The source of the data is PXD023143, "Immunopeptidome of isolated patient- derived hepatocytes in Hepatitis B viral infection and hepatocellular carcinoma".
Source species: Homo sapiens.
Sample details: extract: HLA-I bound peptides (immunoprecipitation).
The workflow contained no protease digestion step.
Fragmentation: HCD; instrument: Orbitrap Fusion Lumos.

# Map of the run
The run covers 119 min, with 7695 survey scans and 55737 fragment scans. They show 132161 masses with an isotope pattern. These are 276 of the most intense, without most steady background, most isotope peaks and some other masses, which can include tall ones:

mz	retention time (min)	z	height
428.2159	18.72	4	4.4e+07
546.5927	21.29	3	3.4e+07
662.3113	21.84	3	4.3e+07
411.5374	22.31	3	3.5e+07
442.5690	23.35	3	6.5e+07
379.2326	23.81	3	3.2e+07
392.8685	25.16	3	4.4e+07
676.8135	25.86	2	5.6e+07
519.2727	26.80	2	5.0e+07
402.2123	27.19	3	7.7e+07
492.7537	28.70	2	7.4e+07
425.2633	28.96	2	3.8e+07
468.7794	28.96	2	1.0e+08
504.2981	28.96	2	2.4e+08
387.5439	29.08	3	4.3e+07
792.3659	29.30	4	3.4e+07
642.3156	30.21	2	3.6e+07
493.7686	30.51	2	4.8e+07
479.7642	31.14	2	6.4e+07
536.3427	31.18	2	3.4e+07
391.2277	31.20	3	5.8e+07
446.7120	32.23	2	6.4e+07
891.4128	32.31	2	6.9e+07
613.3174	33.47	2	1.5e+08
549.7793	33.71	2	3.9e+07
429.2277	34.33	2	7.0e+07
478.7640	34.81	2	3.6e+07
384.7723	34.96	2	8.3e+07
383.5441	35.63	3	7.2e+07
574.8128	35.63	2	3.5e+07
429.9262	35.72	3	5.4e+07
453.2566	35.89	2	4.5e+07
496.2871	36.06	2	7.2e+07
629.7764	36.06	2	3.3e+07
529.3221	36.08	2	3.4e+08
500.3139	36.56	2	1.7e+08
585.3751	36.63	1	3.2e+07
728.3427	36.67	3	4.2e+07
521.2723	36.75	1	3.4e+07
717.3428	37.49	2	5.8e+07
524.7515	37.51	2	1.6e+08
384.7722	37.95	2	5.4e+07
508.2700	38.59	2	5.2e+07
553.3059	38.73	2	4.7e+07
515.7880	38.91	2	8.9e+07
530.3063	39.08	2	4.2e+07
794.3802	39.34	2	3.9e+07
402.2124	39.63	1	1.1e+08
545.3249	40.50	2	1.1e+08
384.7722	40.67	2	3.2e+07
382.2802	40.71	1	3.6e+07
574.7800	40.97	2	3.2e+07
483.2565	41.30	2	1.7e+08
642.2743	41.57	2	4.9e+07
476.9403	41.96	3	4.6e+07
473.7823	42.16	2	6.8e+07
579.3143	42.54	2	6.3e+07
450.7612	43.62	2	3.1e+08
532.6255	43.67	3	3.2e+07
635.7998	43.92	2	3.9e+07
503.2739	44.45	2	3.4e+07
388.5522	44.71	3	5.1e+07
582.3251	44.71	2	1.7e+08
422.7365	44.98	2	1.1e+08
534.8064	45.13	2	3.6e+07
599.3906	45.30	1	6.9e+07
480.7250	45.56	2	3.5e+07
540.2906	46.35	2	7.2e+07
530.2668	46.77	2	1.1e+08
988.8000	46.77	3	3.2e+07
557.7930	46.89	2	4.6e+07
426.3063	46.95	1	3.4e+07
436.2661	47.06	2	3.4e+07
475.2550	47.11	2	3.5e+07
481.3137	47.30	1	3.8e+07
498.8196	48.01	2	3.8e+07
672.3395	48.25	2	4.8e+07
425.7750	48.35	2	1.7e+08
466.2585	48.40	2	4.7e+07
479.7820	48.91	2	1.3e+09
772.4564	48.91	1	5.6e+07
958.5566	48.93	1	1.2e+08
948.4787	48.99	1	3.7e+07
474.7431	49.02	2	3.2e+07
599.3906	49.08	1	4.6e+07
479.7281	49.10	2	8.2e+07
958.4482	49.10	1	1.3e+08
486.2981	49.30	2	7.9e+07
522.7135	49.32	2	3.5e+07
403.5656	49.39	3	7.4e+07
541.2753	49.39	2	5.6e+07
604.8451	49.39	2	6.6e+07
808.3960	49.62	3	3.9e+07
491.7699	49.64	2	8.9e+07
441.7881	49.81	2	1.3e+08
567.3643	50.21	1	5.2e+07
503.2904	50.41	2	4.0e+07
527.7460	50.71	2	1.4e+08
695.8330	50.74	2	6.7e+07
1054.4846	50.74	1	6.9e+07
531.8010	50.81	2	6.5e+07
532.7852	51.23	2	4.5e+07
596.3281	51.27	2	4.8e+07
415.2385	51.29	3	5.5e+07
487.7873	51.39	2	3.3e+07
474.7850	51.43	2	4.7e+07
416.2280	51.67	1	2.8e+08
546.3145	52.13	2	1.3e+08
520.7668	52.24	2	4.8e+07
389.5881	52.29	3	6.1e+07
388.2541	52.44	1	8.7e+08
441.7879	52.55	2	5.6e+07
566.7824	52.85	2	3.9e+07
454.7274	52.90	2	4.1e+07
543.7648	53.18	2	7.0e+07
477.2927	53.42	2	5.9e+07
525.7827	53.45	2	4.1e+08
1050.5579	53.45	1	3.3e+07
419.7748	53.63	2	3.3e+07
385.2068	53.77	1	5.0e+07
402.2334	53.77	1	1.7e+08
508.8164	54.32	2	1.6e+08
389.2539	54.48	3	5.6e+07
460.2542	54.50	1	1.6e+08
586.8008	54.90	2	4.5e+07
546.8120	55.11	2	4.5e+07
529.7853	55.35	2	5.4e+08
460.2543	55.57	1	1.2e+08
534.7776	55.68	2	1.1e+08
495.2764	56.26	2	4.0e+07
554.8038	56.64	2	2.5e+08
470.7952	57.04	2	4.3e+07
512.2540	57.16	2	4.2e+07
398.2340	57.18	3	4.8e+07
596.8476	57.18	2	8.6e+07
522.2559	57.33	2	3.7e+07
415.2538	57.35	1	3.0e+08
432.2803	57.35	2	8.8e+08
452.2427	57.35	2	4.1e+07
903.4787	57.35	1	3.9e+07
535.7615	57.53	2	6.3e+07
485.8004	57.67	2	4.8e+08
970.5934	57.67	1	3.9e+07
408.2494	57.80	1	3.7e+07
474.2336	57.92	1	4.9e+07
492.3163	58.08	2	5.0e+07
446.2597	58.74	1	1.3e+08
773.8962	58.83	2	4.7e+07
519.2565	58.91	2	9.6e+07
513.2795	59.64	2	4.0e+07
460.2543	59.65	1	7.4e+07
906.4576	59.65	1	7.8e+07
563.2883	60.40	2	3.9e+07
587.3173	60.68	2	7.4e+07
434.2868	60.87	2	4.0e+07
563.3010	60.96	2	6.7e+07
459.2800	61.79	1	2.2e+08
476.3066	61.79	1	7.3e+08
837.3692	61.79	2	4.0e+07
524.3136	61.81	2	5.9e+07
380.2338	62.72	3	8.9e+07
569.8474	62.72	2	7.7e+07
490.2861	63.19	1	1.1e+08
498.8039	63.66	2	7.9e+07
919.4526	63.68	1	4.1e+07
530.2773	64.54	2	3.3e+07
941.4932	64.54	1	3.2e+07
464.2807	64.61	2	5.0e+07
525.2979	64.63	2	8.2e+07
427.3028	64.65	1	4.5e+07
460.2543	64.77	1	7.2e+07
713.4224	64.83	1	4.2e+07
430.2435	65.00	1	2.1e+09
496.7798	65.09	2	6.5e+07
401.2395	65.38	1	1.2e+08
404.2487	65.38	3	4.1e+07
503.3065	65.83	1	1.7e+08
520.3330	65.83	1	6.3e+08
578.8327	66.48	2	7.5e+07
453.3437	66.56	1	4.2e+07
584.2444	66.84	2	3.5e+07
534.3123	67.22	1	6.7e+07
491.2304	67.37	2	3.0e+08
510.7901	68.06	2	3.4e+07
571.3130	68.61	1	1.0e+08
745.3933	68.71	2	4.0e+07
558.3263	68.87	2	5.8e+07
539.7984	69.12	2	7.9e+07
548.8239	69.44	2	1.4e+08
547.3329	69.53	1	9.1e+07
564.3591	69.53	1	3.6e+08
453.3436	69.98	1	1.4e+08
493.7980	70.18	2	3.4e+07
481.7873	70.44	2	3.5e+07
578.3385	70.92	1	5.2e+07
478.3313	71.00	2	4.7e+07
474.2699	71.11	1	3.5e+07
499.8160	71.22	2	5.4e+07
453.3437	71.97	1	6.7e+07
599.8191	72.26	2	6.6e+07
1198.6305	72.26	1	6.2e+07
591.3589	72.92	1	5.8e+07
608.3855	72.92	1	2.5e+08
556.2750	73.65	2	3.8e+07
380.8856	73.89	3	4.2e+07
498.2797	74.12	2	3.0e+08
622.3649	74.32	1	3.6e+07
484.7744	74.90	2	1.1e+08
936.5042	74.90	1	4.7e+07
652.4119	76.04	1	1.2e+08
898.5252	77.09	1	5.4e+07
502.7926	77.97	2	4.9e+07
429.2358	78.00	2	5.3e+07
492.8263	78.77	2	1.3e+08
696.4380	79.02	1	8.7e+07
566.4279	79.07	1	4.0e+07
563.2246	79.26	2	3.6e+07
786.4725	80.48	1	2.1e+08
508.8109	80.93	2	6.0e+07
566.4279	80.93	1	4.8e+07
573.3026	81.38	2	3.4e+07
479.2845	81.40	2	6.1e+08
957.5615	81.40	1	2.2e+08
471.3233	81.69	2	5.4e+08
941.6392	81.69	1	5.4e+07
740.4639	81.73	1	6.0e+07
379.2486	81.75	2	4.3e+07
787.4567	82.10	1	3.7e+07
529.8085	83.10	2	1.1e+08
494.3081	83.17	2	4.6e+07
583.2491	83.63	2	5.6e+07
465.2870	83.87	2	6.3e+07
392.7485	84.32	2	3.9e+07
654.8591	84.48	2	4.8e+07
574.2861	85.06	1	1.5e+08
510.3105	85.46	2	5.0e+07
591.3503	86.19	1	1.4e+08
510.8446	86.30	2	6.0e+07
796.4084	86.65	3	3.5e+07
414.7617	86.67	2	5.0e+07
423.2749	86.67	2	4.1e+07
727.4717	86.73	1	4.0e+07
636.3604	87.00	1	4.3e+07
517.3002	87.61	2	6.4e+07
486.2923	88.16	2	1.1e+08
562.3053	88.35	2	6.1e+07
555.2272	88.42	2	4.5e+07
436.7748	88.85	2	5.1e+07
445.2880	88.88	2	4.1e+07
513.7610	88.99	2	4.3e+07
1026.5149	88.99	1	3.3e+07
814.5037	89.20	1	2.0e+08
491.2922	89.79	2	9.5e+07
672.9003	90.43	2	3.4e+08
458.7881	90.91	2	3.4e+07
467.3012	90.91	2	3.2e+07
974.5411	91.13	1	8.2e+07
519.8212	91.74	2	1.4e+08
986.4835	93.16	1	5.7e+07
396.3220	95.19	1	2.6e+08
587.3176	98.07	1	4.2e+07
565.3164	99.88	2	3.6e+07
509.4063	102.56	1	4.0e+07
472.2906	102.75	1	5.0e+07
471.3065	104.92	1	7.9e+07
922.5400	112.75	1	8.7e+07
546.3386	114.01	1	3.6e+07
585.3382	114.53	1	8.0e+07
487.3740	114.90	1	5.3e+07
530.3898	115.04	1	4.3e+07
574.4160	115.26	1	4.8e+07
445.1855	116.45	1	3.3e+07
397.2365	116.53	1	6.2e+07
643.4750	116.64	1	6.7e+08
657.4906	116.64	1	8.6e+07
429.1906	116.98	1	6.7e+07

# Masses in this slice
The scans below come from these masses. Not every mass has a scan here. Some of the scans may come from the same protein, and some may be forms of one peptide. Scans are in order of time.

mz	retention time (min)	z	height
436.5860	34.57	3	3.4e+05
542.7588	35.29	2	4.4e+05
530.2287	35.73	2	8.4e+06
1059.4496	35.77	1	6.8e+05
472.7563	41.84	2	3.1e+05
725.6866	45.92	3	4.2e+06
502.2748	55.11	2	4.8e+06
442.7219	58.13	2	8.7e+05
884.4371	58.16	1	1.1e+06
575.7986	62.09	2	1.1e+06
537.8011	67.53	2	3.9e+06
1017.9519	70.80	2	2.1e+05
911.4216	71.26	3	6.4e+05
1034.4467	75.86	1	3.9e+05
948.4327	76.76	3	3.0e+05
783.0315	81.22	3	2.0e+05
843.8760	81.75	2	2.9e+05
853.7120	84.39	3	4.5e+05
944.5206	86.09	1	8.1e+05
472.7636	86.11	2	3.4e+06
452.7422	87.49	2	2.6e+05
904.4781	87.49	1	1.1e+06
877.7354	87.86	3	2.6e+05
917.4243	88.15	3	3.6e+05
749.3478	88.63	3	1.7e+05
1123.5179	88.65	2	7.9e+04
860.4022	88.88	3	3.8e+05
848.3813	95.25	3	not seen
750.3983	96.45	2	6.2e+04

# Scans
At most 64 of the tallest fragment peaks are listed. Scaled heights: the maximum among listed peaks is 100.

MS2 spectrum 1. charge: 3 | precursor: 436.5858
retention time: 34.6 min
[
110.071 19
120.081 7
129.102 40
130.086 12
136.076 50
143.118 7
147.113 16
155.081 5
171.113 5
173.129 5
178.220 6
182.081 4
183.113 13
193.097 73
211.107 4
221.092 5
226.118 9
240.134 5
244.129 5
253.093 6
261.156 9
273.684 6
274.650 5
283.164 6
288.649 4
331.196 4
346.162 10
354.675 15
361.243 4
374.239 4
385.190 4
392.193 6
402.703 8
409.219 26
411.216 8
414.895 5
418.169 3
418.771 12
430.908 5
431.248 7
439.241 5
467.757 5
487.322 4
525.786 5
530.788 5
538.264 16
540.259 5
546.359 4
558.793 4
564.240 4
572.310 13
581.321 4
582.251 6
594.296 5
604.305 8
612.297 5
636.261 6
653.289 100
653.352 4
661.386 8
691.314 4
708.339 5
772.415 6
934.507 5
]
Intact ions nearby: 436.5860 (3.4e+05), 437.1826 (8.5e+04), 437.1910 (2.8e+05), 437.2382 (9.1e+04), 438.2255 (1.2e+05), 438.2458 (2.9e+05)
Candidate sequences:
#1 KQQAHDLLINK (99%)
Ions assigned: 110.071 -> immonium H, 120.081 -> b2-H2O++, 129.102 -> y1-H2O, 130.086 -> y1-NH3, 147.113 -> y1, 240.134 -> b2-NH3, 244.129 -> y2-NH3, 261.156 -> y2, 288.649 -> b5-NH3++, 346.162 -> b6-NH3++, 354.675 -> b6++, 374.239 -> y3, 402.703 -> b7-NH3++, 411.216 -> b7++, 430.908 -> prec-NH3+++, 467.757 -> b8++, 487.322 -> y4, 572.310 -> b10-H2O++, 581.321 -> b10++, 691.314 -> b6-NH3, 708.339 -> b6, 934.507 -> b8

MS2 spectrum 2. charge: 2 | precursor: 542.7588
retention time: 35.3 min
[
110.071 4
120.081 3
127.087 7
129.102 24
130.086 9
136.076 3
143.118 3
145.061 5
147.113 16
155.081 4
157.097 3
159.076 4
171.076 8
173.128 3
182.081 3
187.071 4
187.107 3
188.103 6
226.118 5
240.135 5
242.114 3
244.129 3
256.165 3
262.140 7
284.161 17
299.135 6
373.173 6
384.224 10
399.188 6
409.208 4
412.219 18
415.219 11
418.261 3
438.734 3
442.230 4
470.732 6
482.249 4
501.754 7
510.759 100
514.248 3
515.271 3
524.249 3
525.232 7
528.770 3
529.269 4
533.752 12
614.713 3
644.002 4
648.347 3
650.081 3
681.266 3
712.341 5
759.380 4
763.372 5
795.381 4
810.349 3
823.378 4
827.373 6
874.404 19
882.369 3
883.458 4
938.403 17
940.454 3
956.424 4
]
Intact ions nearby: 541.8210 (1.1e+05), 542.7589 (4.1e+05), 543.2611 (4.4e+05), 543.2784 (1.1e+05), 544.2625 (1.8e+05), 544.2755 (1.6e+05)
Candidate sequences:
#1 GSIDRM(+15.99)FDK (99%)
Ions assigned: 120.081 -> immonium F, 129.102 -> y1-H2O, 130.086 -> y1-NH3, 145.061 -> b2, 147.113 -> y1, 240.135 -> b3-H2O, 244.129 -> y2-H2O, 262.140 -> y2, 373.173 -> b4, 409.208 -> y3, 438.734 -> y7-CH4SO++, 470.732 -> y7++, 482.249 -> y8-CH4SO++, 510.759 -> prec-CH4SO++, 514.248 -> y8++, 529.269 -> b5, 533.752 -> prec-H2O++, 648.347 -> y5-CH4SO, 712.341 -> y5, 759.380 -> b7-CH4SO, 763.372 -> y6-CH4SO, 795.381 -> a7, 810.349 -> y6-NH3, 823.378 -> b7, 827.373 -> y6, 874.404 -> b8-CH4SO, 938.403 -> b8, 940.454 -> y7

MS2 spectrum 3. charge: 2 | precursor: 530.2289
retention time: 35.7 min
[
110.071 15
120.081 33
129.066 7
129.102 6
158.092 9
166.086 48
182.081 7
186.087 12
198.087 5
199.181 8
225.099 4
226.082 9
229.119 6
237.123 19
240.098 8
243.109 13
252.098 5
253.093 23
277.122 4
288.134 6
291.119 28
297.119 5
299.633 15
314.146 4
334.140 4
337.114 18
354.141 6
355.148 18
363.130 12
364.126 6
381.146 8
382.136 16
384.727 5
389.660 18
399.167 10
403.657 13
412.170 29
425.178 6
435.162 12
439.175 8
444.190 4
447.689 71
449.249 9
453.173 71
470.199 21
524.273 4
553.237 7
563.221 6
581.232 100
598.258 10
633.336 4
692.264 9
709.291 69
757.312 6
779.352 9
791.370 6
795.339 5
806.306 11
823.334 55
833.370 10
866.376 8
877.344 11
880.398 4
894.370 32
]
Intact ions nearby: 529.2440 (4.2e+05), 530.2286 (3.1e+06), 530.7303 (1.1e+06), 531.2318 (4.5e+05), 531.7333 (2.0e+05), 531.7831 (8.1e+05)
Candidate sequences:
#1 HDEAQQNAF (99%)
Ions assigned: 110.071 -> immonium H, 120.081 -> immonium F, 158.092 -> int(NA-CO), 166.086 -> y1, 186.087 -> int(NA), 225.099 -> a2, 237.123 -> y2, 243.109 -> int(QN), 253.093 -> b2, 291.119 -> b5++, 314.146 -> int(QNA), 334.140 -> y3-NH3, 354.141 -> a3, 355.148 -> b6++, 364.126 -> b3-H2O, 382.136 -> b3, 403.657 -> b7-NH3++, 412.170 -> b7++, 425.178 -> a4, 435.162 -> b4-H2O, 439.175 -> b8-NH3++, 447.689 -> b8++, 453.173 -> b4, 553.237 -> a5, 563.221 -> b5-H2O, 581.232 -> b5, 692.264 -> b6-NH3, 709.291 -> b6, 795.339 -> a7, 806.306 -> b7-NH3, 823.334 -> b7, 866.376 -> a8, 877.344 -> b8-NH3, 894.370 -> b8

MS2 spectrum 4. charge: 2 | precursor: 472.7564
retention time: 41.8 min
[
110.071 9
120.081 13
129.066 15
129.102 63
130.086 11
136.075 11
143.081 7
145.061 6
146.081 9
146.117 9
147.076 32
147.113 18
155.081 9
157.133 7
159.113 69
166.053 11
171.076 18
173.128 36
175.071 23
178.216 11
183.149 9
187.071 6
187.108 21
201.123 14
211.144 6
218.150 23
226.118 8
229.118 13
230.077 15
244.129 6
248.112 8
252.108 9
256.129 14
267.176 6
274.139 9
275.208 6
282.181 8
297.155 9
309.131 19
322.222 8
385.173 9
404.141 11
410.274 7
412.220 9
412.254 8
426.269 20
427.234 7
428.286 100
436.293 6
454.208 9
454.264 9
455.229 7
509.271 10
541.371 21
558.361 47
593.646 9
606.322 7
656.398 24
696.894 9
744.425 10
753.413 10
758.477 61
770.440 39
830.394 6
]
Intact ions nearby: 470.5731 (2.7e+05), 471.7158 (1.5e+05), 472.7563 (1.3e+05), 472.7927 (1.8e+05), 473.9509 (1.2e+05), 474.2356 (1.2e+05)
Candidate sequences:
#1 SSNDIPIAK (99%)
Ions assigned: 129.102 -> y1-H2O, 130.086 -> y1-NH3, 147.076 -> a2, 147.113 -> y1, 175.071 -> b2, 201.123 -> y2-NH3, 218.150 -> y2, 282.181 -> int(PIA), 404.141 -> b4, 410.274 -> y4-H2O, 428.286 -> y4, 541.371 -> y5, 656.398 -> y6, 753.413 -> y7-NH3, 770.440 -> y7

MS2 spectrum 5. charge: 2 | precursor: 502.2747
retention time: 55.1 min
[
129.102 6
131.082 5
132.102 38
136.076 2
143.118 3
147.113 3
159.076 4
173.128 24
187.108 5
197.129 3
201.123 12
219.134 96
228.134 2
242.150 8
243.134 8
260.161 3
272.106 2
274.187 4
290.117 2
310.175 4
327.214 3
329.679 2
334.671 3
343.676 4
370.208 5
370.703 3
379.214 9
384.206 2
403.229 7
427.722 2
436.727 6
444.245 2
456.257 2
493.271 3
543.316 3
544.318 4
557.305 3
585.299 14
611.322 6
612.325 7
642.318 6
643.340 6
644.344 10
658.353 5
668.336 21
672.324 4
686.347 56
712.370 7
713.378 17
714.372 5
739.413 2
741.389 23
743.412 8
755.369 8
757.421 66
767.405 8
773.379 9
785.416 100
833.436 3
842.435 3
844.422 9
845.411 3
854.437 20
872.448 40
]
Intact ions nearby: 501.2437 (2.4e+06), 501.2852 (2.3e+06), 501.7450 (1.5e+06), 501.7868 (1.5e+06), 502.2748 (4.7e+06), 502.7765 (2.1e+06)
Candidate sequences:
#1 GIREETVSL (99%)
Ions assigned: 132.102 -> y1, 143.118 -> a2, 187.108 -> int(VS), 201.123 -> y2-H2O, 219.134 -> y2, 327.214 -> b3, 334.671 -> b6-H2O++, 343.676 -> b6++, 384.206 -> b7-H2O++, 427.722 -> b8-H2O++, 436.727 -> b8++, 456.257 -> b4, 493.271 -> prec-H2O++, 557.305 -> a5, 585.299 -> b5, 658.353 -> a6, 668.336 -> b6-H2O, 686.347 -> b6, 757.421 -> a7, 767.405 -> b7-H2O, 785.416 -> b7, 833.436 -> y7, 854.437 -> b8-H2O, 872.448 -> b8

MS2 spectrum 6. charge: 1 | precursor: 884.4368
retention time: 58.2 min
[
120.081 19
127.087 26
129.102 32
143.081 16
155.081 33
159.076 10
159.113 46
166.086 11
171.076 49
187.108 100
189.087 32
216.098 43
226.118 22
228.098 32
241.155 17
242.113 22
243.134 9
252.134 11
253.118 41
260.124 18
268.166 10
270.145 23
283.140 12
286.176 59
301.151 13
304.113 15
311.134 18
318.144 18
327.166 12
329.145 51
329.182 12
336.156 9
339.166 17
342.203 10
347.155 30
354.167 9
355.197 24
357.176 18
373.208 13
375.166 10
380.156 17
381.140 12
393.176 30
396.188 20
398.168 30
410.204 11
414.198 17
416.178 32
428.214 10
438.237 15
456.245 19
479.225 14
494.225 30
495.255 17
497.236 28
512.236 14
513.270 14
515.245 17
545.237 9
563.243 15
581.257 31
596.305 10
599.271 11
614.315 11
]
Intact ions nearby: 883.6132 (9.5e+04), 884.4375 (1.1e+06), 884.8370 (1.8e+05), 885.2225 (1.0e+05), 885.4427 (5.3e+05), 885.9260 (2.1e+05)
Candidate sequences:
#1 SVVSTGTSF (99%)
Ions assigned: 120.081 -> immonium F, 159.113 -> a2, 166.086 -> y1, 187.108 -> b2, 242.113 -> int(TGT-H2O), 253.118 -> y2, 260.124 -> int(TGT), 286.176 -> b3, 336.156 -> y3-H2O, 347.155 -> int(STGT), 354.167 -> y3, 355.197 -> b4-H2O, 373.208 -> b4, 393.176 -> y4-H2O, 456.245 -> b5-H2O, 494.225 -> y5-H2O, 512.236 -> y5, 513.270 -> b6-H2O, 581.257 -> y6-H2O, 599.271 -> y6, 614.315 -> b7-H2O

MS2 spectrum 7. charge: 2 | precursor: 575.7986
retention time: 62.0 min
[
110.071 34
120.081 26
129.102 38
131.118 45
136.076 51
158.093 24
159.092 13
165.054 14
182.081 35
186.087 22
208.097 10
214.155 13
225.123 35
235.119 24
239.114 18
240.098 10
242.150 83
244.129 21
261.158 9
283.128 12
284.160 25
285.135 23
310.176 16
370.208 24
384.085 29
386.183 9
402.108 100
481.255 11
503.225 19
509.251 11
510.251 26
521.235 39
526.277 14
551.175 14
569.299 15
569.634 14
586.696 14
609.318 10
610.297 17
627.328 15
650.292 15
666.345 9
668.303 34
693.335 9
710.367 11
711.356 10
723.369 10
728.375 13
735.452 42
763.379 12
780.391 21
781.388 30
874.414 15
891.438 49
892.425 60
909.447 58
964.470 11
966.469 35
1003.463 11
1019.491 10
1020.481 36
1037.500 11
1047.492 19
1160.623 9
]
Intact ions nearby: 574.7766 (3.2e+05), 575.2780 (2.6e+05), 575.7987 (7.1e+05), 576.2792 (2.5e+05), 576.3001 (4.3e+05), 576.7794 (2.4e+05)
Candidate sequences:
#1 IQQIFHTTY (99%)
Ions assigned: 110.071 -> immonium H, 120.081 -> immonium F, 136.076 -> immonium Y, 182.081 -> y1, 214.155 -> a2, 225.123 -> b2-NH3, 239.114 -> int(HT), 242.150 -> b2, 261.158 -> int(IF), 283.128 -> y2, 285.135 -> int(FH), 370.208 -> b3, 386.183 -> int(FHT), 503.225 -> y4-H2O, 510.251 -> y8-H2O++, 521.235 -> y4, 526.277 -> int(QIFH), 650.292 -> y5-H2O, 668.303 -> y5, 763.379 -> y6-H2O, 781.388 -> y6, 891.438 -> y7-H2O, 892.425 -> y7-NH3, 909.447 -> y7, 1019.491 -> y8-H2O, 1020.481 -> y8-NH3, 1037.500 -> y8

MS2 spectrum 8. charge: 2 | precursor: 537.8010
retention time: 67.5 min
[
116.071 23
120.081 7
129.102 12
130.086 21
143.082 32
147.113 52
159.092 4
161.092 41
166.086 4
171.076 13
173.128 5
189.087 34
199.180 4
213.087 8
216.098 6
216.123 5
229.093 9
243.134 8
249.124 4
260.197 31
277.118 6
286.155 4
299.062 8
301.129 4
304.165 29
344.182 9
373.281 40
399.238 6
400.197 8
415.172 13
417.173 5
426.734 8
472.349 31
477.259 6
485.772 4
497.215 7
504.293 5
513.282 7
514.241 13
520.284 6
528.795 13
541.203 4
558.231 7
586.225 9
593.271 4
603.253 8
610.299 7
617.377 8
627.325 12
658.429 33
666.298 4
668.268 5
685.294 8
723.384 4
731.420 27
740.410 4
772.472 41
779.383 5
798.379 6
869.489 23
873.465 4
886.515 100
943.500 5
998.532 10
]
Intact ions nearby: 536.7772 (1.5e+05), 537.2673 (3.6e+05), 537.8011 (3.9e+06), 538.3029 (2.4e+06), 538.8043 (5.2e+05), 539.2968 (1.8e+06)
Candidate sequences:
#1 STNNWVLIK (99%)
Ions assigned: 129.102 -> y1-H2O, 130.086 -> y1-NH3, 147.113 -> y1, 159.092 -> immonium W, 161.092 -> a2, 171.076 -> b2-H2O, 189.087 -> b2, 216.098 -> int(TN), 229.093 -> int(NN), 260.197 -> y2, 286.155 -> int(WV), 301.129 -> int(NW), 373.281 -> y3, 399.238 -> int(WVL), 400.197 -> int(NWV), 415.172 -> int(NNW), 417.173 -> b4, 472.349 -> y4, 485.772 -> y8-NH3++, 513.282 -> int(NWVL), 514.241 -> int(NNWV), 528.795 -> prec-H2O++, 586.225 -> b5-NH3, 603.253 -> b5, 658.429 -> y5, 685.294 -> b6-NH3, 772.472 -> y6, 798.379 -> b7-NH3, 869.489 -> y7-NH3, 886.515 -> y7

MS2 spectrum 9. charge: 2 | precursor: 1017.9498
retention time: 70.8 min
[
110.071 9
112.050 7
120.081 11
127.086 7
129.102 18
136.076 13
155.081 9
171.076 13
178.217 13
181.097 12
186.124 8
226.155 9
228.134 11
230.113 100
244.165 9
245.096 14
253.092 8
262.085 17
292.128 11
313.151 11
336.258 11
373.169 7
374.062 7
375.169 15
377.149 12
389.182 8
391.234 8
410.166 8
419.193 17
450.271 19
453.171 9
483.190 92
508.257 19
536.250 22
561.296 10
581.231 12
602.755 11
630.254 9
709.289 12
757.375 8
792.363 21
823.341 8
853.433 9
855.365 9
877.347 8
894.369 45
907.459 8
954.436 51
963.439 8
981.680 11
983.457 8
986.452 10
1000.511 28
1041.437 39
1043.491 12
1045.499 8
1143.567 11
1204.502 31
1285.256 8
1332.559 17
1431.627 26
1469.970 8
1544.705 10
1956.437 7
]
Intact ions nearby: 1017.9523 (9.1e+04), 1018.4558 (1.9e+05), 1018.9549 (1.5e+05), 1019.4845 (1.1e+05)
Relative to scan 3, the neutral mass is about 975.44 Da heavier. Recurring here: scan 3's b2, b4, b5, b6 and b8.
Candidate sequences:
#1 HDEAQQNAFYQVLNM(+15.99)PN (99%)
Ions assigned: 110.071 -> immonium H, 120.081 -> immonium F, 136.076 -> immonium Y, 230.113 -> y2, 253.092 -> b2, 313.151 -> y3-CH4SO, 375.169 -> int(LNM(+15.99)), 377.149 -> y3, 453.171 -> b4, 581.231 -> b5, 602.755 -> b10++, 709.289 -> b6, 877.347 -> b8-NH3, 894.369 -> b8, 1041.437 -> b9, 1204.502 -> b10, 1332.559 -> b11, 1431.627 -> b12, 1544.705 -> b13

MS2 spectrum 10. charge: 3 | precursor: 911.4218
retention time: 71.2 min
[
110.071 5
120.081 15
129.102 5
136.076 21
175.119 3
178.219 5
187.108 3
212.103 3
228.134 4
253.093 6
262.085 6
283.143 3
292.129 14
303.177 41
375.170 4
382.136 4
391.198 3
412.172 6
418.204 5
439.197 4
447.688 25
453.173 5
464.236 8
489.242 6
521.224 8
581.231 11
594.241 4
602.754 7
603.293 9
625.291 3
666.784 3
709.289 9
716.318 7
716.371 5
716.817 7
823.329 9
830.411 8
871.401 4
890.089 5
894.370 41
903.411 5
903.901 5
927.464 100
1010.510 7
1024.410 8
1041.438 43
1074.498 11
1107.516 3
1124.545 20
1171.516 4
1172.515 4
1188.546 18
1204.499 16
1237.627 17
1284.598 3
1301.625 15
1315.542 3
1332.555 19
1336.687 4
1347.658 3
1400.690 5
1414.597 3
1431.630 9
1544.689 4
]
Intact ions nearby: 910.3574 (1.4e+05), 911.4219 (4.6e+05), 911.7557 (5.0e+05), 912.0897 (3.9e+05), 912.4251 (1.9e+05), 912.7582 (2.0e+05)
Compared with scan 9, the neutral mass is about 697.36 Da heavier. Shared peaks include that scan's b5, b6, b8, b9, b10, b10++, b11 and b12. Moved by the same mass: scan 9's y2 to 927.464 (y8 here), y3 to 1074.498 (y9 here).
Candidate sequences:
#1 HDEAQQNAFYQVLNM(+15.99)PNLNADQR (99%)
Ions assigned: 110.071 -> immonium H, 120.081 -> immonium F, 136.076 -> immonium Y, 175.119 -> y1, 212.103 -> int(PN), 228.134 -> int(QV), 253.093 -> b2, 262.085 -> int(NM(+15.99)), 292.129 -> int(YQ), 303.177 -> y2, 375.170 -> int(LNM(+15.99)), 382.136 -> b3, 391.198 -> int(YQV), 412.172 -> b7++, 418.204 -> y3, 439.197 -> int(FYQ), 447.688 -> b8++, 453.173 -> b4, 464.236 -> y8++, 489.242 -> y4, 521.224 -> b9++, 581.231 -> b5, 594.241 -> b10-NH3++, 602.754 -> b10++, 625.291 -> int(PNLNAD), 666.784 -> b11++, 709.289 -> b6, 716.318 -> b12++, 716.371 -> y6, 716.817 -> b12++ isotope, 823.329 -> b7, 830.411 -> y7, 890.089 -> prec-CH4SO+++, 894.370 -> b8, 927.464 -> y8, 1024.410 -> b9-NH3, 1041.438 -> b9, 1074.498 -> y9, 1124.545 -> y10-CH4SO, 1171.516 -> y10-NH3, 1172.515 -> y10-NH3 isotope, 1188.546 -> y10, 1204.499 -> b10, 1237.627 -> y11-CH4SO, 1284.598 -> y11-NH3, 1301.625 -> y11, 1315.542 -> b11-NH3, 1332.555 -> b11, 1400.690 -> y12, 1414.597 -> b12-NH3, 1431.630 -> b12

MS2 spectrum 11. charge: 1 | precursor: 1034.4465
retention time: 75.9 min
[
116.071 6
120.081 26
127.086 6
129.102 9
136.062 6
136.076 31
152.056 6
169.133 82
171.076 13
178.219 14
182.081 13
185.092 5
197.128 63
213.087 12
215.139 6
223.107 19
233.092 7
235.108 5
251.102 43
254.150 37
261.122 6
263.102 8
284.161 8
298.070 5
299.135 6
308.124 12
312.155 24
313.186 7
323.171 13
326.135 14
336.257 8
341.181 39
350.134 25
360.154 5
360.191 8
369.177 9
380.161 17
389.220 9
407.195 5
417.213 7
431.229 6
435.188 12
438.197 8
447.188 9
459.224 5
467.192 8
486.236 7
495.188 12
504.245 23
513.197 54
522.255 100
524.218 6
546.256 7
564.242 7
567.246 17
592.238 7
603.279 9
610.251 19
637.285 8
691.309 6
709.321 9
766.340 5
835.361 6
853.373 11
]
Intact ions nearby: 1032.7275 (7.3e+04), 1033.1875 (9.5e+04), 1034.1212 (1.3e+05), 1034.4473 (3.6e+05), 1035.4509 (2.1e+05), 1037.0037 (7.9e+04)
Candidate sequences:
#1 YSFDPVGSY (99%)
Ions assigned: 120.081 -> immonium F, 136.076 -> immonium Y, 169.133 -> int(PV-CO), 182.081 -> y1, 185.092 -> int(DP-CO), 197.128 -> int(PV), 213.087 -> int(DP), 223.107 -> a2, 235.108 -> int(SF), 251.102 -> b2, 254.150 -> int(PVG), 263.102 -> int(FD), 308.124 -> y3-H2O, 312.155 -> int(DPV), 326.135 -> y3, 341.181 -> int(PVGS), 350.134 -> int(SFD), 360.154 -> int(FDP), 369.177 -> int(DPVG), 407.195 -> y4-H2O, 447.188 -> int(SFDP), 459.224 -> int(FDPV), 495.188 -> b4-H2O, 504.245 -> y5-H2O, 513.197 -> b4, 522.255 -> y5, 592.238 -> b5-H2O, 610.251 -> b5, 637.285 -> y6, 691.309 -> b6-H2O, 709.321 -> b6, 766.340 -> b7, 835.361 -> b8-H2O, 853.373 -> b8

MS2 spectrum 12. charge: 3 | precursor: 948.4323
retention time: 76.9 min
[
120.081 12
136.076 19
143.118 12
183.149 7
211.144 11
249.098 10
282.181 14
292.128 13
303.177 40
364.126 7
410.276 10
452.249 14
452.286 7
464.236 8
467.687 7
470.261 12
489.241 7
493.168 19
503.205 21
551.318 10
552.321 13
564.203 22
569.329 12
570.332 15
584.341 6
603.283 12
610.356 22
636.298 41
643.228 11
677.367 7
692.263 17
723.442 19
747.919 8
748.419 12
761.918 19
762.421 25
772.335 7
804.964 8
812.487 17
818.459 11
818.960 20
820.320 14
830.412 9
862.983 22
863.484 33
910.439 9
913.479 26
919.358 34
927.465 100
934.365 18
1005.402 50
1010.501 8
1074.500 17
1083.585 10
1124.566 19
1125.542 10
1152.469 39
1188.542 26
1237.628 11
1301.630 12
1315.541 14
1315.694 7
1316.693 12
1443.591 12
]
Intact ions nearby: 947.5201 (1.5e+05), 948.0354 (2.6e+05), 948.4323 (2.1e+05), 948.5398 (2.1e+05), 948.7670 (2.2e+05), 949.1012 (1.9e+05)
Against scan 10, this peptide measures about 111.03 Da heavier. The peaks in common include scan 10's y2, y4, y7, y8, y8++, y9, y10 and y11. Shifted by that mass: that scan's b2 to 364.126 (b3 here), b3 to 493.168 (b4 here), b4 to 564.203 (b5 here), b5 to 692.263 (b6 here), b6 to 820.320 (b7 here).
Candidate sequences:
#1 (-17.03)-QHDEAQQNAFYQVLNM(+15.99)PNLNADQR (99%)
Ions assigned: 120.081 -> immonium F, 136.076 -> immonium Y, 249.098 -> b2, 292.128 -> int(YQ), 303.177 -> y2, 364.126 -> b3, 464.236 -> y8++, 467.687 -> b8++, 489.241 -> y4, 493.168 -> b4, 503.205 -> b9++, 564.203 -> b5, 603.283 -> y5, 692.263 -> b6, 820.320 -> b7, 830.412 -> y7, 910.439 -> y8-NH3, 927.465 -> y8, 934.365 -> b8, 1005.402 -> b9, 1010.501 -> y9-CH4SO, 1074.500 -> y9, 1152.469 -> b10, 1188.542 -> y10, 1237.628 -> y11-CH4SO, 1301.630 -> y11, 1315.541 -> b11, 1443.591 -> b12

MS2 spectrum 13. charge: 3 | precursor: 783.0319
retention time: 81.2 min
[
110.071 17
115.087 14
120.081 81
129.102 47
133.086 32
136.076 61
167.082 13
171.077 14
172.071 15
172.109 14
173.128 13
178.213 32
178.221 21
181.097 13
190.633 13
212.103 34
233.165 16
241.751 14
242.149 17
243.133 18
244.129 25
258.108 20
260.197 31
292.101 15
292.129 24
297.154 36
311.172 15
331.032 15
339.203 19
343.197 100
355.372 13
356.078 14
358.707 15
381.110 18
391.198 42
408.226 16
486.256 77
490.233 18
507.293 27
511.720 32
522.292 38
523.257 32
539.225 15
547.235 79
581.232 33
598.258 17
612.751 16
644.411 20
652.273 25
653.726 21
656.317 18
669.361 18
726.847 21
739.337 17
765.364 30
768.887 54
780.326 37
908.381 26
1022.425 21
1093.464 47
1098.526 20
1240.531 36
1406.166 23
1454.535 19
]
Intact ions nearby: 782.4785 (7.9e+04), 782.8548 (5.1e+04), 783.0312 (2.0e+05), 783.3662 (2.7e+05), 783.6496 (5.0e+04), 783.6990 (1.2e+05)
Candidate sequences:
#1 AQHDEAQQNAFYQVLNM(+15.99)PNL (90%)
Ions assigned: 110.071 -> immonium H, 120.081 -> immonium F, 136.076 -> immonium Y, 172.109 -> a2, 343.197 -> y3, 391.198 -> int(YQV), 490.233 -> y4, 511.720 -> b9++, 547.235 -> b10++, 581.232 -> b5, 652.273 -> b6, 780.326 -> b7, 908.381 -> b8, 1022.425 -> b9, 1093.464 -> b10, 1240.531 -> b11

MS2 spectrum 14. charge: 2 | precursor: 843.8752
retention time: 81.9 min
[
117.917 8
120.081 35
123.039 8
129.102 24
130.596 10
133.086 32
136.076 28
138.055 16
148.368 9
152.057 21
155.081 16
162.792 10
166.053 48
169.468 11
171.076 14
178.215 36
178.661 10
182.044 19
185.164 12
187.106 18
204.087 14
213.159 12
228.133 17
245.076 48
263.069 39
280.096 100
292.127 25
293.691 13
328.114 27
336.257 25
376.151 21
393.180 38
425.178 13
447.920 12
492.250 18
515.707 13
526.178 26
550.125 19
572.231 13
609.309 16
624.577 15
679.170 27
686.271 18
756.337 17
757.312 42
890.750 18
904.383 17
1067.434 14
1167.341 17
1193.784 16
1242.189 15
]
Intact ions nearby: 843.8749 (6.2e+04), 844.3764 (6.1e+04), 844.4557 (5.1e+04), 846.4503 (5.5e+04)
Candidate sequences:
#1 DEAQQNAFYQVLNM(+15.99) (99%)
Ions assigned: 120.081 -> immonium F, 136.076 -> immonium Y, 166.053 -> y1, 185.164 -> int(VL-CO), 213.159 -> int(VL), 228.133 -> int(QV), 245.076 -> b2, 263.069 -> y2-NH3, 280.096 -> y2, 292.127 -> int(YQ), 376.151 -> y3-NH3, 393.180 -> y3, 492.250 -> y4, 572.231 -> b5, 686.271 -> b6, 757.312 -> b7, 904.383 -> b8, 1067.434 -> b9

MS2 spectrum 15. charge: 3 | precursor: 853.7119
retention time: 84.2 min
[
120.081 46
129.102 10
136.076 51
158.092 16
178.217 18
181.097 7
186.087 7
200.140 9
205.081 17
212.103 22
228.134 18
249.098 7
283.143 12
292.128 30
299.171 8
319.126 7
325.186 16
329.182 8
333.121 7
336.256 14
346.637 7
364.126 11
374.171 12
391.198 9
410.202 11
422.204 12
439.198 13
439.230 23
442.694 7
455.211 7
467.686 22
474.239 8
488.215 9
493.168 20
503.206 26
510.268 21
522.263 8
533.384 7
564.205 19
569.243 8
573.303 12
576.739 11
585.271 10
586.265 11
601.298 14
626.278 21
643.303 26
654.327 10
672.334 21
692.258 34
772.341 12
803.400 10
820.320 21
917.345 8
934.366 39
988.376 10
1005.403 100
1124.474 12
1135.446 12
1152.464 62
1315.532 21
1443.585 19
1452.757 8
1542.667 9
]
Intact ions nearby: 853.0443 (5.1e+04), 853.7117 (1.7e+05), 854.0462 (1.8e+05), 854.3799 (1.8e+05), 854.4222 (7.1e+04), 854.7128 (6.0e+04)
Relative to scan 12, this peptide measures about 284.16 Da lighter. Recurring here: scan 12's b7, b8, b8++, b9, b9++, b10, b11 and b12. Moved by the same mass: that scan's y4 to 205.081 (y2 here), y5 to 319.126 (y3 here), y8 to 643.303 (y6 here).
Candidate sequences:
#1 (-17.03)-QHDEAQQNAFYQVLNM(+15.99)PNLNAD (99%)
Ions assigned: 120.081 -> immonium F, 136.076 -> immonium Y, 158.092 -> int(NA-CO), 186.087 -> int(NA), 200.140 -> int(QV-CO), 205.081 -> y2, 212.103 -> int(PN), 228.134 -> int(QV), 249.098 -> b2, 292.128 -> int(YQ), 299.171 -> int(LNA), 319.126 -> y3, 325.186 -> int(PNL), 346.637 -> b6++, 364.126 -> b3, 391.198 -> int(YQV), 439.198 -> int(FYQ), 439.230 -> int(PNLN), 467.686 -> b8++, 474.239 -> int(VLNM(+15.99)), 493.168 -> b4, 503.206 -> b9++, 510.268 -> int(PNLNA), 564.205 -> b5, 576.739 -> b10++, 626.278 -> y6-NH3, 643.303 -> y6, 692.258 -> b6, 820.320 -> b7, 917.345 -> b8-NH3, 934.366 -> b8, 988.376 -> b9-NH3, 1005.403 -> b9, 1124.474 -> a10, 1135.446 -> b10-NH3, 1152.464 -> b10, 1315.532 -> b11, 1443.585 -> b12, 1542.667 -> b13

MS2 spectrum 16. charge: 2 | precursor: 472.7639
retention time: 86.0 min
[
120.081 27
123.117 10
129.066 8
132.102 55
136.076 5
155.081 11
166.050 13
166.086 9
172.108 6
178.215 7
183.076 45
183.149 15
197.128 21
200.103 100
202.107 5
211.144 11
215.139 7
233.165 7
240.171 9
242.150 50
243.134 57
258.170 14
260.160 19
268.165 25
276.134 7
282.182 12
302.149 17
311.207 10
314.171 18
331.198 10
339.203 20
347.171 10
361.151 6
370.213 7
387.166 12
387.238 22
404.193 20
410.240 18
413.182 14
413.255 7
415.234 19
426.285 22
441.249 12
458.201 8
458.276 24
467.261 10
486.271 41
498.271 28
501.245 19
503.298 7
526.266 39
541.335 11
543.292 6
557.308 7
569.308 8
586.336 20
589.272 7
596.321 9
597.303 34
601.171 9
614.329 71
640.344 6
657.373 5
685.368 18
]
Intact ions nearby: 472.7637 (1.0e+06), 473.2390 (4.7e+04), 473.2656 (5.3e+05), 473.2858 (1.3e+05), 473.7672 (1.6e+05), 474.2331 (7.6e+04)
Candidate sequences:
#1 AQFGPLAQL (99%)
Ions assigned: 120.081 -> immonium F, 132.102 -> y1, 155.081 -> int(GP), 172.108 -> a2, 183.076 -> b2-NH3, 183.149 -> int(PL-CO), 200.103 -> b2, 211.144 -> int(PL), 242.150 -> y2-H2O, 243.134 -> y2-NH3, 260.160 -> y2, 268.165 -> int(GPL), 276.134 -> int(QF), 282.182 -> int(PLA), 302.149 -> int(FGP), 314.171 -> y3-NH3, 331.198 -> y3, 339.203 -> int(GPLA), 347.171 -> b3, 387.166 -> b4-NH3, 404.193 -> b4, 410.240 -> int(PLAQ), 415.234 -> int(FGPL), 501.245 -> b5, 541.335 -> y5, 586.336 -> a6, 596.321 -> b6-H2O, 597.303 -> b6-NH3, 614.329 -> b6, 657.373 -> a7, 685.368 -> b7

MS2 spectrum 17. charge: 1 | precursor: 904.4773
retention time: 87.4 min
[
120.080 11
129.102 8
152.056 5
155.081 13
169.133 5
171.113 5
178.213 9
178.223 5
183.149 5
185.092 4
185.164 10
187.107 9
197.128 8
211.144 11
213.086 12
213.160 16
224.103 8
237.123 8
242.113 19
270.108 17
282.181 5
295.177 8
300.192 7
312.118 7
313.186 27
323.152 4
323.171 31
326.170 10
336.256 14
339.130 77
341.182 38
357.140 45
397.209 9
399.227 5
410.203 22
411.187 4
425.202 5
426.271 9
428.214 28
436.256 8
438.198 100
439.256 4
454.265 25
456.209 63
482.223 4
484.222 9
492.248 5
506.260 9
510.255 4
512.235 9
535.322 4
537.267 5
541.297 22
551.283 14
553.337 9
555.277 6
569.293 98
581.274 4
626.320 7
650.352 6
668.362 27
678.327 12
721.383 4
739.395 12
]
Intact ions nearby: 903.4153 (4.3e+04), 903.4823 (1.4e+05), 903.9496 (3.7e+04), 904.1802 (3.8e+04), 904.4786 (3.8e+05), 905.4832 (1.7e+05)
Candidate sequences:
#1 DPGSVIVAF (99%)
Ions assigned: 120.080 -> immonium F, 155.081 -> int(PG), 171.113 -> int(VA), 185.092 -> a2, 185.164 -> int(VI-CO), 187.107 -> int(SV), 213.086 -> b2, 213.160 -> int(VI), 237.123 -> y2, 242.113 -> a3, 270.108 -> b3, 282.181 -> int(SVI-H2O), 300.192 -> int(SVI), 339.130 -> b4-H2O, 341.182 -> int(PGSV), 357.140 -> b4, 428.214 -> a5, 438.198 -> b5-H2O, 454.265 -> int(PGSVI), 456.209 -> b5, 541.297 -> a6, 551.283 -> b6-H2O, 553.337 -> int(PGSVIV), 569.293 -> b6, 650.352 -> b7-H2O, 668.362 -> b7, 721.383 -> b8-H2O, 739.395 -> b8

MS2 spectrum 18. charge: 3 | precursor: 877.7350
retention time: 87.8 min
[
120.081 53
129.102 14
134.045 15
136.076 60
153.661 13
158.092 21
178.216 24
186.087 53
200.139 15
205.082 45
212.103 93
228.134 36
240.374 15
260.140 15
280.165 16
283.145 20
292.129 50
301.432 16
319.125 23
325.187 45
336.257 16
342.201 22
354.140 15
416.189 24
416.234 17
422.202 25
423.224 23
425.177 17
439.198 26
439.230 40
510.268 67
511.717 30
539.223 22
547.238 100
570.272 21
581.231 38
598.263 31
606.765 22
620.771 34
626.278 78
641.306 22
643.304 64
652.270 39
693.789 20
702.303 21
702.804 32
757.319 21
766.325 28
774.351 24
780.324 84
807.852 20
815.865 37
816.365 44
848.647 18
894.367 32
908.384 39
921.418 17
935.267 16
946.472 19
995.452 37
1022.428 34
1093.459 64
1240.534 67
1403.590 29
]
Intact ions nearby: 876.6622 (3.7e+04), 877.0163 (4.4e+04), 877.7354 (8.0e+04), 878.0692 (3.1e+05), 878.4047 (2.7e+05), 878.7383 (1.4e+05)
Against scan 13, this peptide measures about 284.11 Da heavier. Recurring here: that scan's b6, b7, b8, b9, b9++, b10, b10++ and b11. Shifted by that mass: scan 13's y4 to 774.351 (y7 here).
Candidate sequences:
#1 AQHDEAQQNAFYQVLNMPNLNAD (99%)
Ions assigned: 120.081 -> immonium F, 134.045 -> y1, 136.076 -> immonium Y, 158.092 -> int(NA-CO), 186.087 -> int(NA), 200.139 -> int(QV-CO), 205.082 -> y2, 212.103 -> int(PN), 228.134 -> int(QV), 292.129 -> int(YQ), 319.125 -> y3, 325.187 -> int(PNL), 439.198 -> int(FYQ), 439.230 -> int(PNLN), 510.268 -> int(PNLNA), 511.717 -> b9++, 547.238 -> b10++, 581.231 -> b5, 620.771 -> b11++, 626.278 -> y6-NH3, 643.304 -> y6, 652.270 -> b6, 693.789 -> b12-NH3++, 702.303 -> b12++, 702.804 -> b12++ isotope, 757.319 -> y7-NH3, 766.325 -> b13++, 774.351 -> y7, 780.324 -> b7, 815.865 -> b14++, 816.365 -> b14++ isotope, 908.384 -> b8, 1022.428 -> b9, 1093.459 -> b10, 1240.534 -> b11, 1403.590 -> b12

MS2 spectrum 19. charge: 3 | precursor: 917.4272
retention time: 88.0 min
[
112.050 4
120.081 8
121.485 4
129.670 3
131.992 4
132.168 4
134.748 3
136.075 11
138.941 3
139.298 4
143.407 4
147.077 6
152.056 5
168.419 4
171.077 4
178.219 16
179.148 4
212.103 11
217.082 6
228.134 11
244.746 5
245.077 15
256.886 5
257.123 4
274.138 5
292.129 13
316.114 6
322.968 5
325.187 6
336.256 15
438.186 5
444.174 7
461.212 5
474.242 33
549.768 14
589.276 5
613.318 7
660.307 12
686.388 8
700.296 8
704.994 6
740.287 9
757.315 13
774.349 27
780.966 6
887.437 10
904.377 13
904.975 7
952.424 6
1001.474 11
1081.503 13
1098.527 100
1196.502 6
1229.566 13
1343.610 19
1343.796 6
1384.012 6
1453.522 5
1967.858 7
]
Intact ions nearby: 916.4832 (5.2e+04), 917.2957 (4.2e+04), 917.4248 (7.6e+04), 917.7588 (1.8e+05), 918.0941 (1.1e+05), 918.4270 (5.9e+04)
Relative to scan 14, this peptide measures about 1063.52 Da heavier. Shared peaks include that scan's b2, b7 and b8. Shifted by that mass: scan 14's y1 to 1229.566 (y11 here), y2 to 1343.610 (y12 here).
Candidate sequences:
#1 DEAQQNAFYQVLNMPNLNADQRNG (99%)
Ions assigned: 120.081 -> immonium F, 136.075 -> immonium Y, 212.103 -> int(PN), 217.082 -> a2, 228.134 -> int(QV), 245.077 -> b2, 257.123 -> int(QQ), 292.129 -> int(YQ), 316.114 -> b3, 325.187 -> int(PNL), 444.174 -> b4, 461.212 -> int(QNAF), 474.242 -> y4, 549.768 -> y10++, 660.307 -> y6, 740.287 -> b7-NH3, 757.315 -> b7, 774.349 -> y7, 887.437 -> y8, 904.377 -> b8, 1001.474 -> y9, 1081.503 -> y10-NH3, 1098.527 -> y10, 1229.566 -> y11, 1343.610 -> y12

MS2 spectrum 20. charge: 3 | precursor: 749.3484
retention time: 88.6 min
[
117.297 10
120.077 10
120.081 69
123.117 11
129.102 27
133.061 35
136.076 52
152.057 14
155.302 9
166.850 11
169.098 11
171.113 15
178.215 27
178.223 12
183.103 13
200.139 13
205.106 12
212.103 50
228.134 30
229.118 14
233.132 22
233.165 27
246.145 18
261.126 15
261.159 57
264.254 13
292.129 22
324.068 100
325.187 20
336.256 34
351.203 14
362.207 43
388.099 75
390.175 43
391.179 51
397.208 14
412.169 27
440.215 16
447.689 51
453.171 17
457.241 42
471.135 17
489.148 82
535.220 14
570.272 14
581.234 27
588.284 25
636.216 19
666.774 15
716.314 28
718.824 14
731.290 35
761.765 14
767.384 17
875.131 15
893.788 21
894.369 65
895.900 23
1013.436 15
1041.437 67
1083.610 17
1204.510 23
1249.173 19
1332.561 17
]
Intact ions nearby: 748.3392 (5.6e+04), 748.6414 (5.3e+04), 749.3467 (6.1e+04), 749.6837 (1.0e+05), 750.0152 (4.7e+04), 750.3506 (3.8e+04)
Against scan 3, this peptide measures about 1186.58 Da heavier. Recurring here: scan 3's b4, b5, b7++, b8 and b8++.
Candidate sequences:
#1 HDEAQQNAFYQVLNMPNLN (99%)
Ions assigned: 120.081 -> immonium F, 133.061 -> y1, 136.076 -> immonium Y, 228.134 -> y2-H2O, 229.118 -> y2-NH3, 246.145 -> y2, 325.187 -> int(PNL), 412.169 -> b7++, 440.215 -> y4-NH3, 447.689 -> b8++, 453.171 -> b4, 457.241 -> y4, 581.234 -> b5, 588.284 -> y5, 666.774 -> b11++, 716.314 -> b12++, 894.369 -> b8, 1013.436 -> a9, 1041.437 -> b9, 1204.510 -> b10, 1332.561 -> b11

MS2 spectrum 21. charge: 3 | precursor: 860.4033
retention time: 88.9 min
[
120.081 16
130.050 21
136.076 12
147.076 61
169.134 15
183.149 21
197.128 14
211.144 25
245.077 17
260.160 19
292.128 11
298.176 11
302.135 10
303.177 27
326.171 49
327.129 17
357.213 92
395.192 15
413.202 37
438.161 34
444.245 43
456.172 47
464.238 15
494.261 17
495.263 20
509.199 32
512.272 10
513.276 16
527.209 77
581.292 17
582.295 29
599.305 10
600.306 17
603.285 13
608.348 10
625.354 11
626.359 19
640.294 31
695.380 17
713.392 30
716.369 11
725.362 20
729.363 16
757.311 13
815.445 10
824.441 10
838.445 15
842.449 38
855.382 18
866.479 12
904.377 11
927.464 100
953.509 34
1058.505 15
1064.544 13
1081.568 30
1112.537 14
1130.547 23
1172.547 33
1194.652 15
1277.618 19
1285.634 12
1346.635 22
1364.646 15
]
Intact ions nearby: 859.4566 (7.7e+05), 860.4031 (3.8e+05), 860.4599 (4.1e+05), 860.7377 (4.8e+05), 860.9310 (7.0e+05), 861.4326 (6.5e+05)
Relative to scan 19, this peptide measures about 171.07 Da lighter. Shared peaks include scan 19's b2, b7 and b8. Shifted by that mass, divided by the ion's charge: scan 19's y4 to 303.177 (y2 here), y7 to 603.285 (y5 here), y8 to 716.369 (y6 here), y10 to 927.464 (y8 here), y10++ to 464.238 (y8++ here).
Candidate sequences:
#1 DEAQQNAFYQVLNMPNLNADQR (90%)
Ions assigned: 120.081 -> immonium F, 136.076 -> immonium Y, 245.077 -> b2, 303.177 -> y2, 464.238 -> y8++, 603.285 -> y5, 716.369 -> y6, 757.311 -> b7, 904.377 -> b8, 927.464 -> y8, 1058.505 -> y9, 1172.547 -> y10, 1285.634 -> y11

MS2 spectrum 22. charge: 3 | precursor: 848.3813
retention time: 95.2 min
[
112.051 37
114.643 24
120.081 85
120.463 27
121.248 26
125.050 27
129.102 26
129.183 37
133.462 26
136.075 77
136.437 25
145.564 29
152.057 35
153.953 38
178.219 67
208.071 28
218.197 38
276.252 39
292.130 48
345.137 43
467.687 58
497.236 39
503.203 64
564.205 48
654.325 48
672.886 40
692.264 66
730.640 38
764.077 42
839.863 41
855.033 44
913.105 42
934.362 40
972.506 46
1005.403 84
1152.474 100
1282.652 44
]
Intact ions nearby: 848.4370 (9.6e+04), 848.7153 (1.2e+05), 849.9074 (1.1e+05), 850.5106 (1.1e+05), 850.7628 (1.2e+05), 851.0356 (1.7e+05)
Compared with scan 15, the neutral mass is about 15.99 Da lighter. Recurring here: scan 15's b5, b6, b8, b8++, b9, b9++ and b10.
Candidate sequences:
#1 (-17.03)-QHDEAQQNAFYQVLNMPNLNAD (90%)
Ions assigned: 120.081 -> immonium F, 125.050 -> b2++, 136.075 -> immonium Y, 467.687 -> b8++, 503.203 -> b9++, 564.205 -> b5, 692.264 -> b6, 934.362 -> b8, 1005.403 -> b9, 1152.474 -> b10

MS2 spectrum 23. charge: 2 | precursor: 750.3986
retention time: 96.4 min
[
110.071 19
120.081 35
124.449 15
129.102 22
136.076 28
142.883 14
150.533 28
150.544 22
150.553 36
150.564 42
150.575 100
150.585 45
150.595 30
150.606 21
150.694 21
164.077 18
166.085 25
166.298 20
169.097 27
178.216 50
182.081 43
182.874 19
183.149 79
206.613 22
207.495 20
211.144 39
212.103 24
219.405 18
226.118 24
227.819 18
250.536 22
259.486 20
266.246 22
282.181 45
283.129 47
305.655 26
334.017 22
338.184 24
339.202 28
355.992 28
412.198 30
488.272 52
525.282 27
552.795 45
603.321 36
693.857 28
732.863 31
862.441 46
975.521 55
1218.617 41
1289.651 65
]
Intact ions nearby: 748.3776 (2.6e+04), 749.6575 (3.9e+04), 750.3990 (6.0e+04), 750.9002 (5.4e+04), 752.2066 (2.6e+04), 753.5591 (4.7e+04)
Candidate sequences:
#1 LPAGWILSHLETY (99%)
Ions assigned: 110.071 -> immonium H, 136.076 -> immonium Y, 182.081 -> y1, 183.149 -> a2, 211.144 -> b2, 226.118 -> int(PAG), 282.181 -> b3, 283.129 -> y2, 338.184 -> int(LSH), 339.202 -> b4, 412.198 -> int(PAGW), 488.272 -> b9++, 525.282 -> b5, 693.857 -> y12++, 975.521 -> y8, 1218.617 -> y10, 1289.651 -> y11

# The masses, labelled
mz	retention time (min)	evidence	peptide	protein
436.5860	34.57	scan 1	KQQAHDLLINK	STAT5B (or a close relative)
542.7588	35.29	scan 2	GSIDRM(+15.99)FDK	AP3D1
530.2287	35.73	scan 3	HDEAQQNAF	spa of Staphylococcus aureus, a contaminant
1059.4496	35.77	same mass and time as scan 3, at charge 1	HDEAQQNAF	spa of Staphylococcus aureus, a contaminant
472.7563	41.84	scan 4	SSNDIPIAK	MCC
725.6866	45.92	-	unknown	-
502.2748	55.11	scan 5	GIREETVSL	PSMB1
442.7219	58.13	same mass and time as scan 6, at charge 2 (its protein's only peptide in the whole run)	SVVSTGTSF	MAVS (rests on one peptide)
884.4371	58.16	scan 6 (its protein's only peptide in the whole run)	SVVSTGTSF	MAVS (rests on one peptide)
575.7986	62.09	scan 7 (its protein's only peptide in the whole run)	IQQIFHTTY	SLC16A7 (rests on one peptide)
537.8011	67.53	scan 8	STNNWVLIK	AP3D1
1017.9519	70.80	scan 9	HDEAQQNAFYQVLNM(+15.99)PN	spa of Staphylococcus aureus, a contaminant
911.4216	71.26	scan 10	HDEAQQNAFYQVLNM(+15.99)PNLNADQR	spa of Staphylococcus aureus, a contaminant
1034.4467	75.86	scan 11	YSFDPVGSY	PSMB1
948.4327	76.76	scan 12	(-17.03)-QHDEAQQNAFYQVLNM(+15.99)PNLNADQR	spa of Staphylococcus aureus, a contaminant
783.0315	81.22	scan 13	AQHDEAQQNAFYQVLNM(+15.99)PNL	spa of Staphylococcus aureus, a contaminant
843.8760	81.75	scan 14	DEAQQNAFYQVLNM(+15.99)	spa of Staphylococcus aureus, a contaminant
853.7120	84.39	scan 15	(-17.03)-QHDEAQQNAFYQVLNM(+15.99)PNLNAD	spa of Staphylococcus aureus, a contaminant
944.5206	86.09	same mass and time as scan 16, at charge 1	AQFGPLAQL	STAT5B
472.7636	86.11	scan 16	AQFGPLAQL	STAT5B
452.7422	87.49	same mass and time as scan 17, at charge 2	DPGSVIVAF	KDM5C (or a close relative)
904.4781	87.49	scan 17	DPGSVIVAF	KDM5C (or a close relative)
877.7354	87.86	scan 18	AQHDEAQQNAFYQVLNMPNLNAD	spa of Staphylococcus aureus, a contaminant
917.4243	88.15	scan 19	DEAQQNAFYQVLNMPNLNADQRNG	spa of Staphylococcus aureus, a contaminant
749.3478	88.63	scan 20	HDEAQQNAFYQVLNMPNLN	spa of Staphylococcus aureus, a contaminant
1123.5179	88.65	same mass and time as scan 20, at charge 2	HDEAQQNAFYQVLNMPNLN	spa of Staphylococcus aureus, a contaminant
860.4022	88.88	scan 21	DEAQQNAFYQVLNMPNLNADQR	spa of Staphylococcus aureus, a contaminant
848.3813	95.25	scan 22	(-17.03)-QHDEAQQNAFYQVLNMPNLNAD	spa of Staphylococcus aureus, a contaminant
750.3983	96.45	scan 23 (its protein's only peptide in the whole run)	LPAGWILSHLETY	COX8A (rests on one peptide)

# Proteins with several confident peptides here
- Scans 1 and 16: 2 peptides of Signal transducer and activator of transcription 5B (STAT5B, P51692). These scans cover residues 184-192 and 600-610 of its 787 residues. 1 of the peptides could also come from a close relative.
- Scans 2 and 8: 2 peptides of AP-3 complex subunit delta-1 (AP3D1, O14617). These scans cover residues 8-16 and 232-240 of its 1153 residues.
- Scans 3, 9, 10, 12, 13, 14, 15, 18, 19, 20, 21 and 22: 11 peptides of Immunoglobulin G-binding protein A (spa, P38507, Staphylococcus aureus), a common contaminant. These scans cover residues 37-63 of its 508 residues.
- Scans 5 and 11: 2 peptides of Proteasome subunit beta type-1 (PSMB1, P20618). These scans cover residues 150-158 and 230-238 of its 241 residues.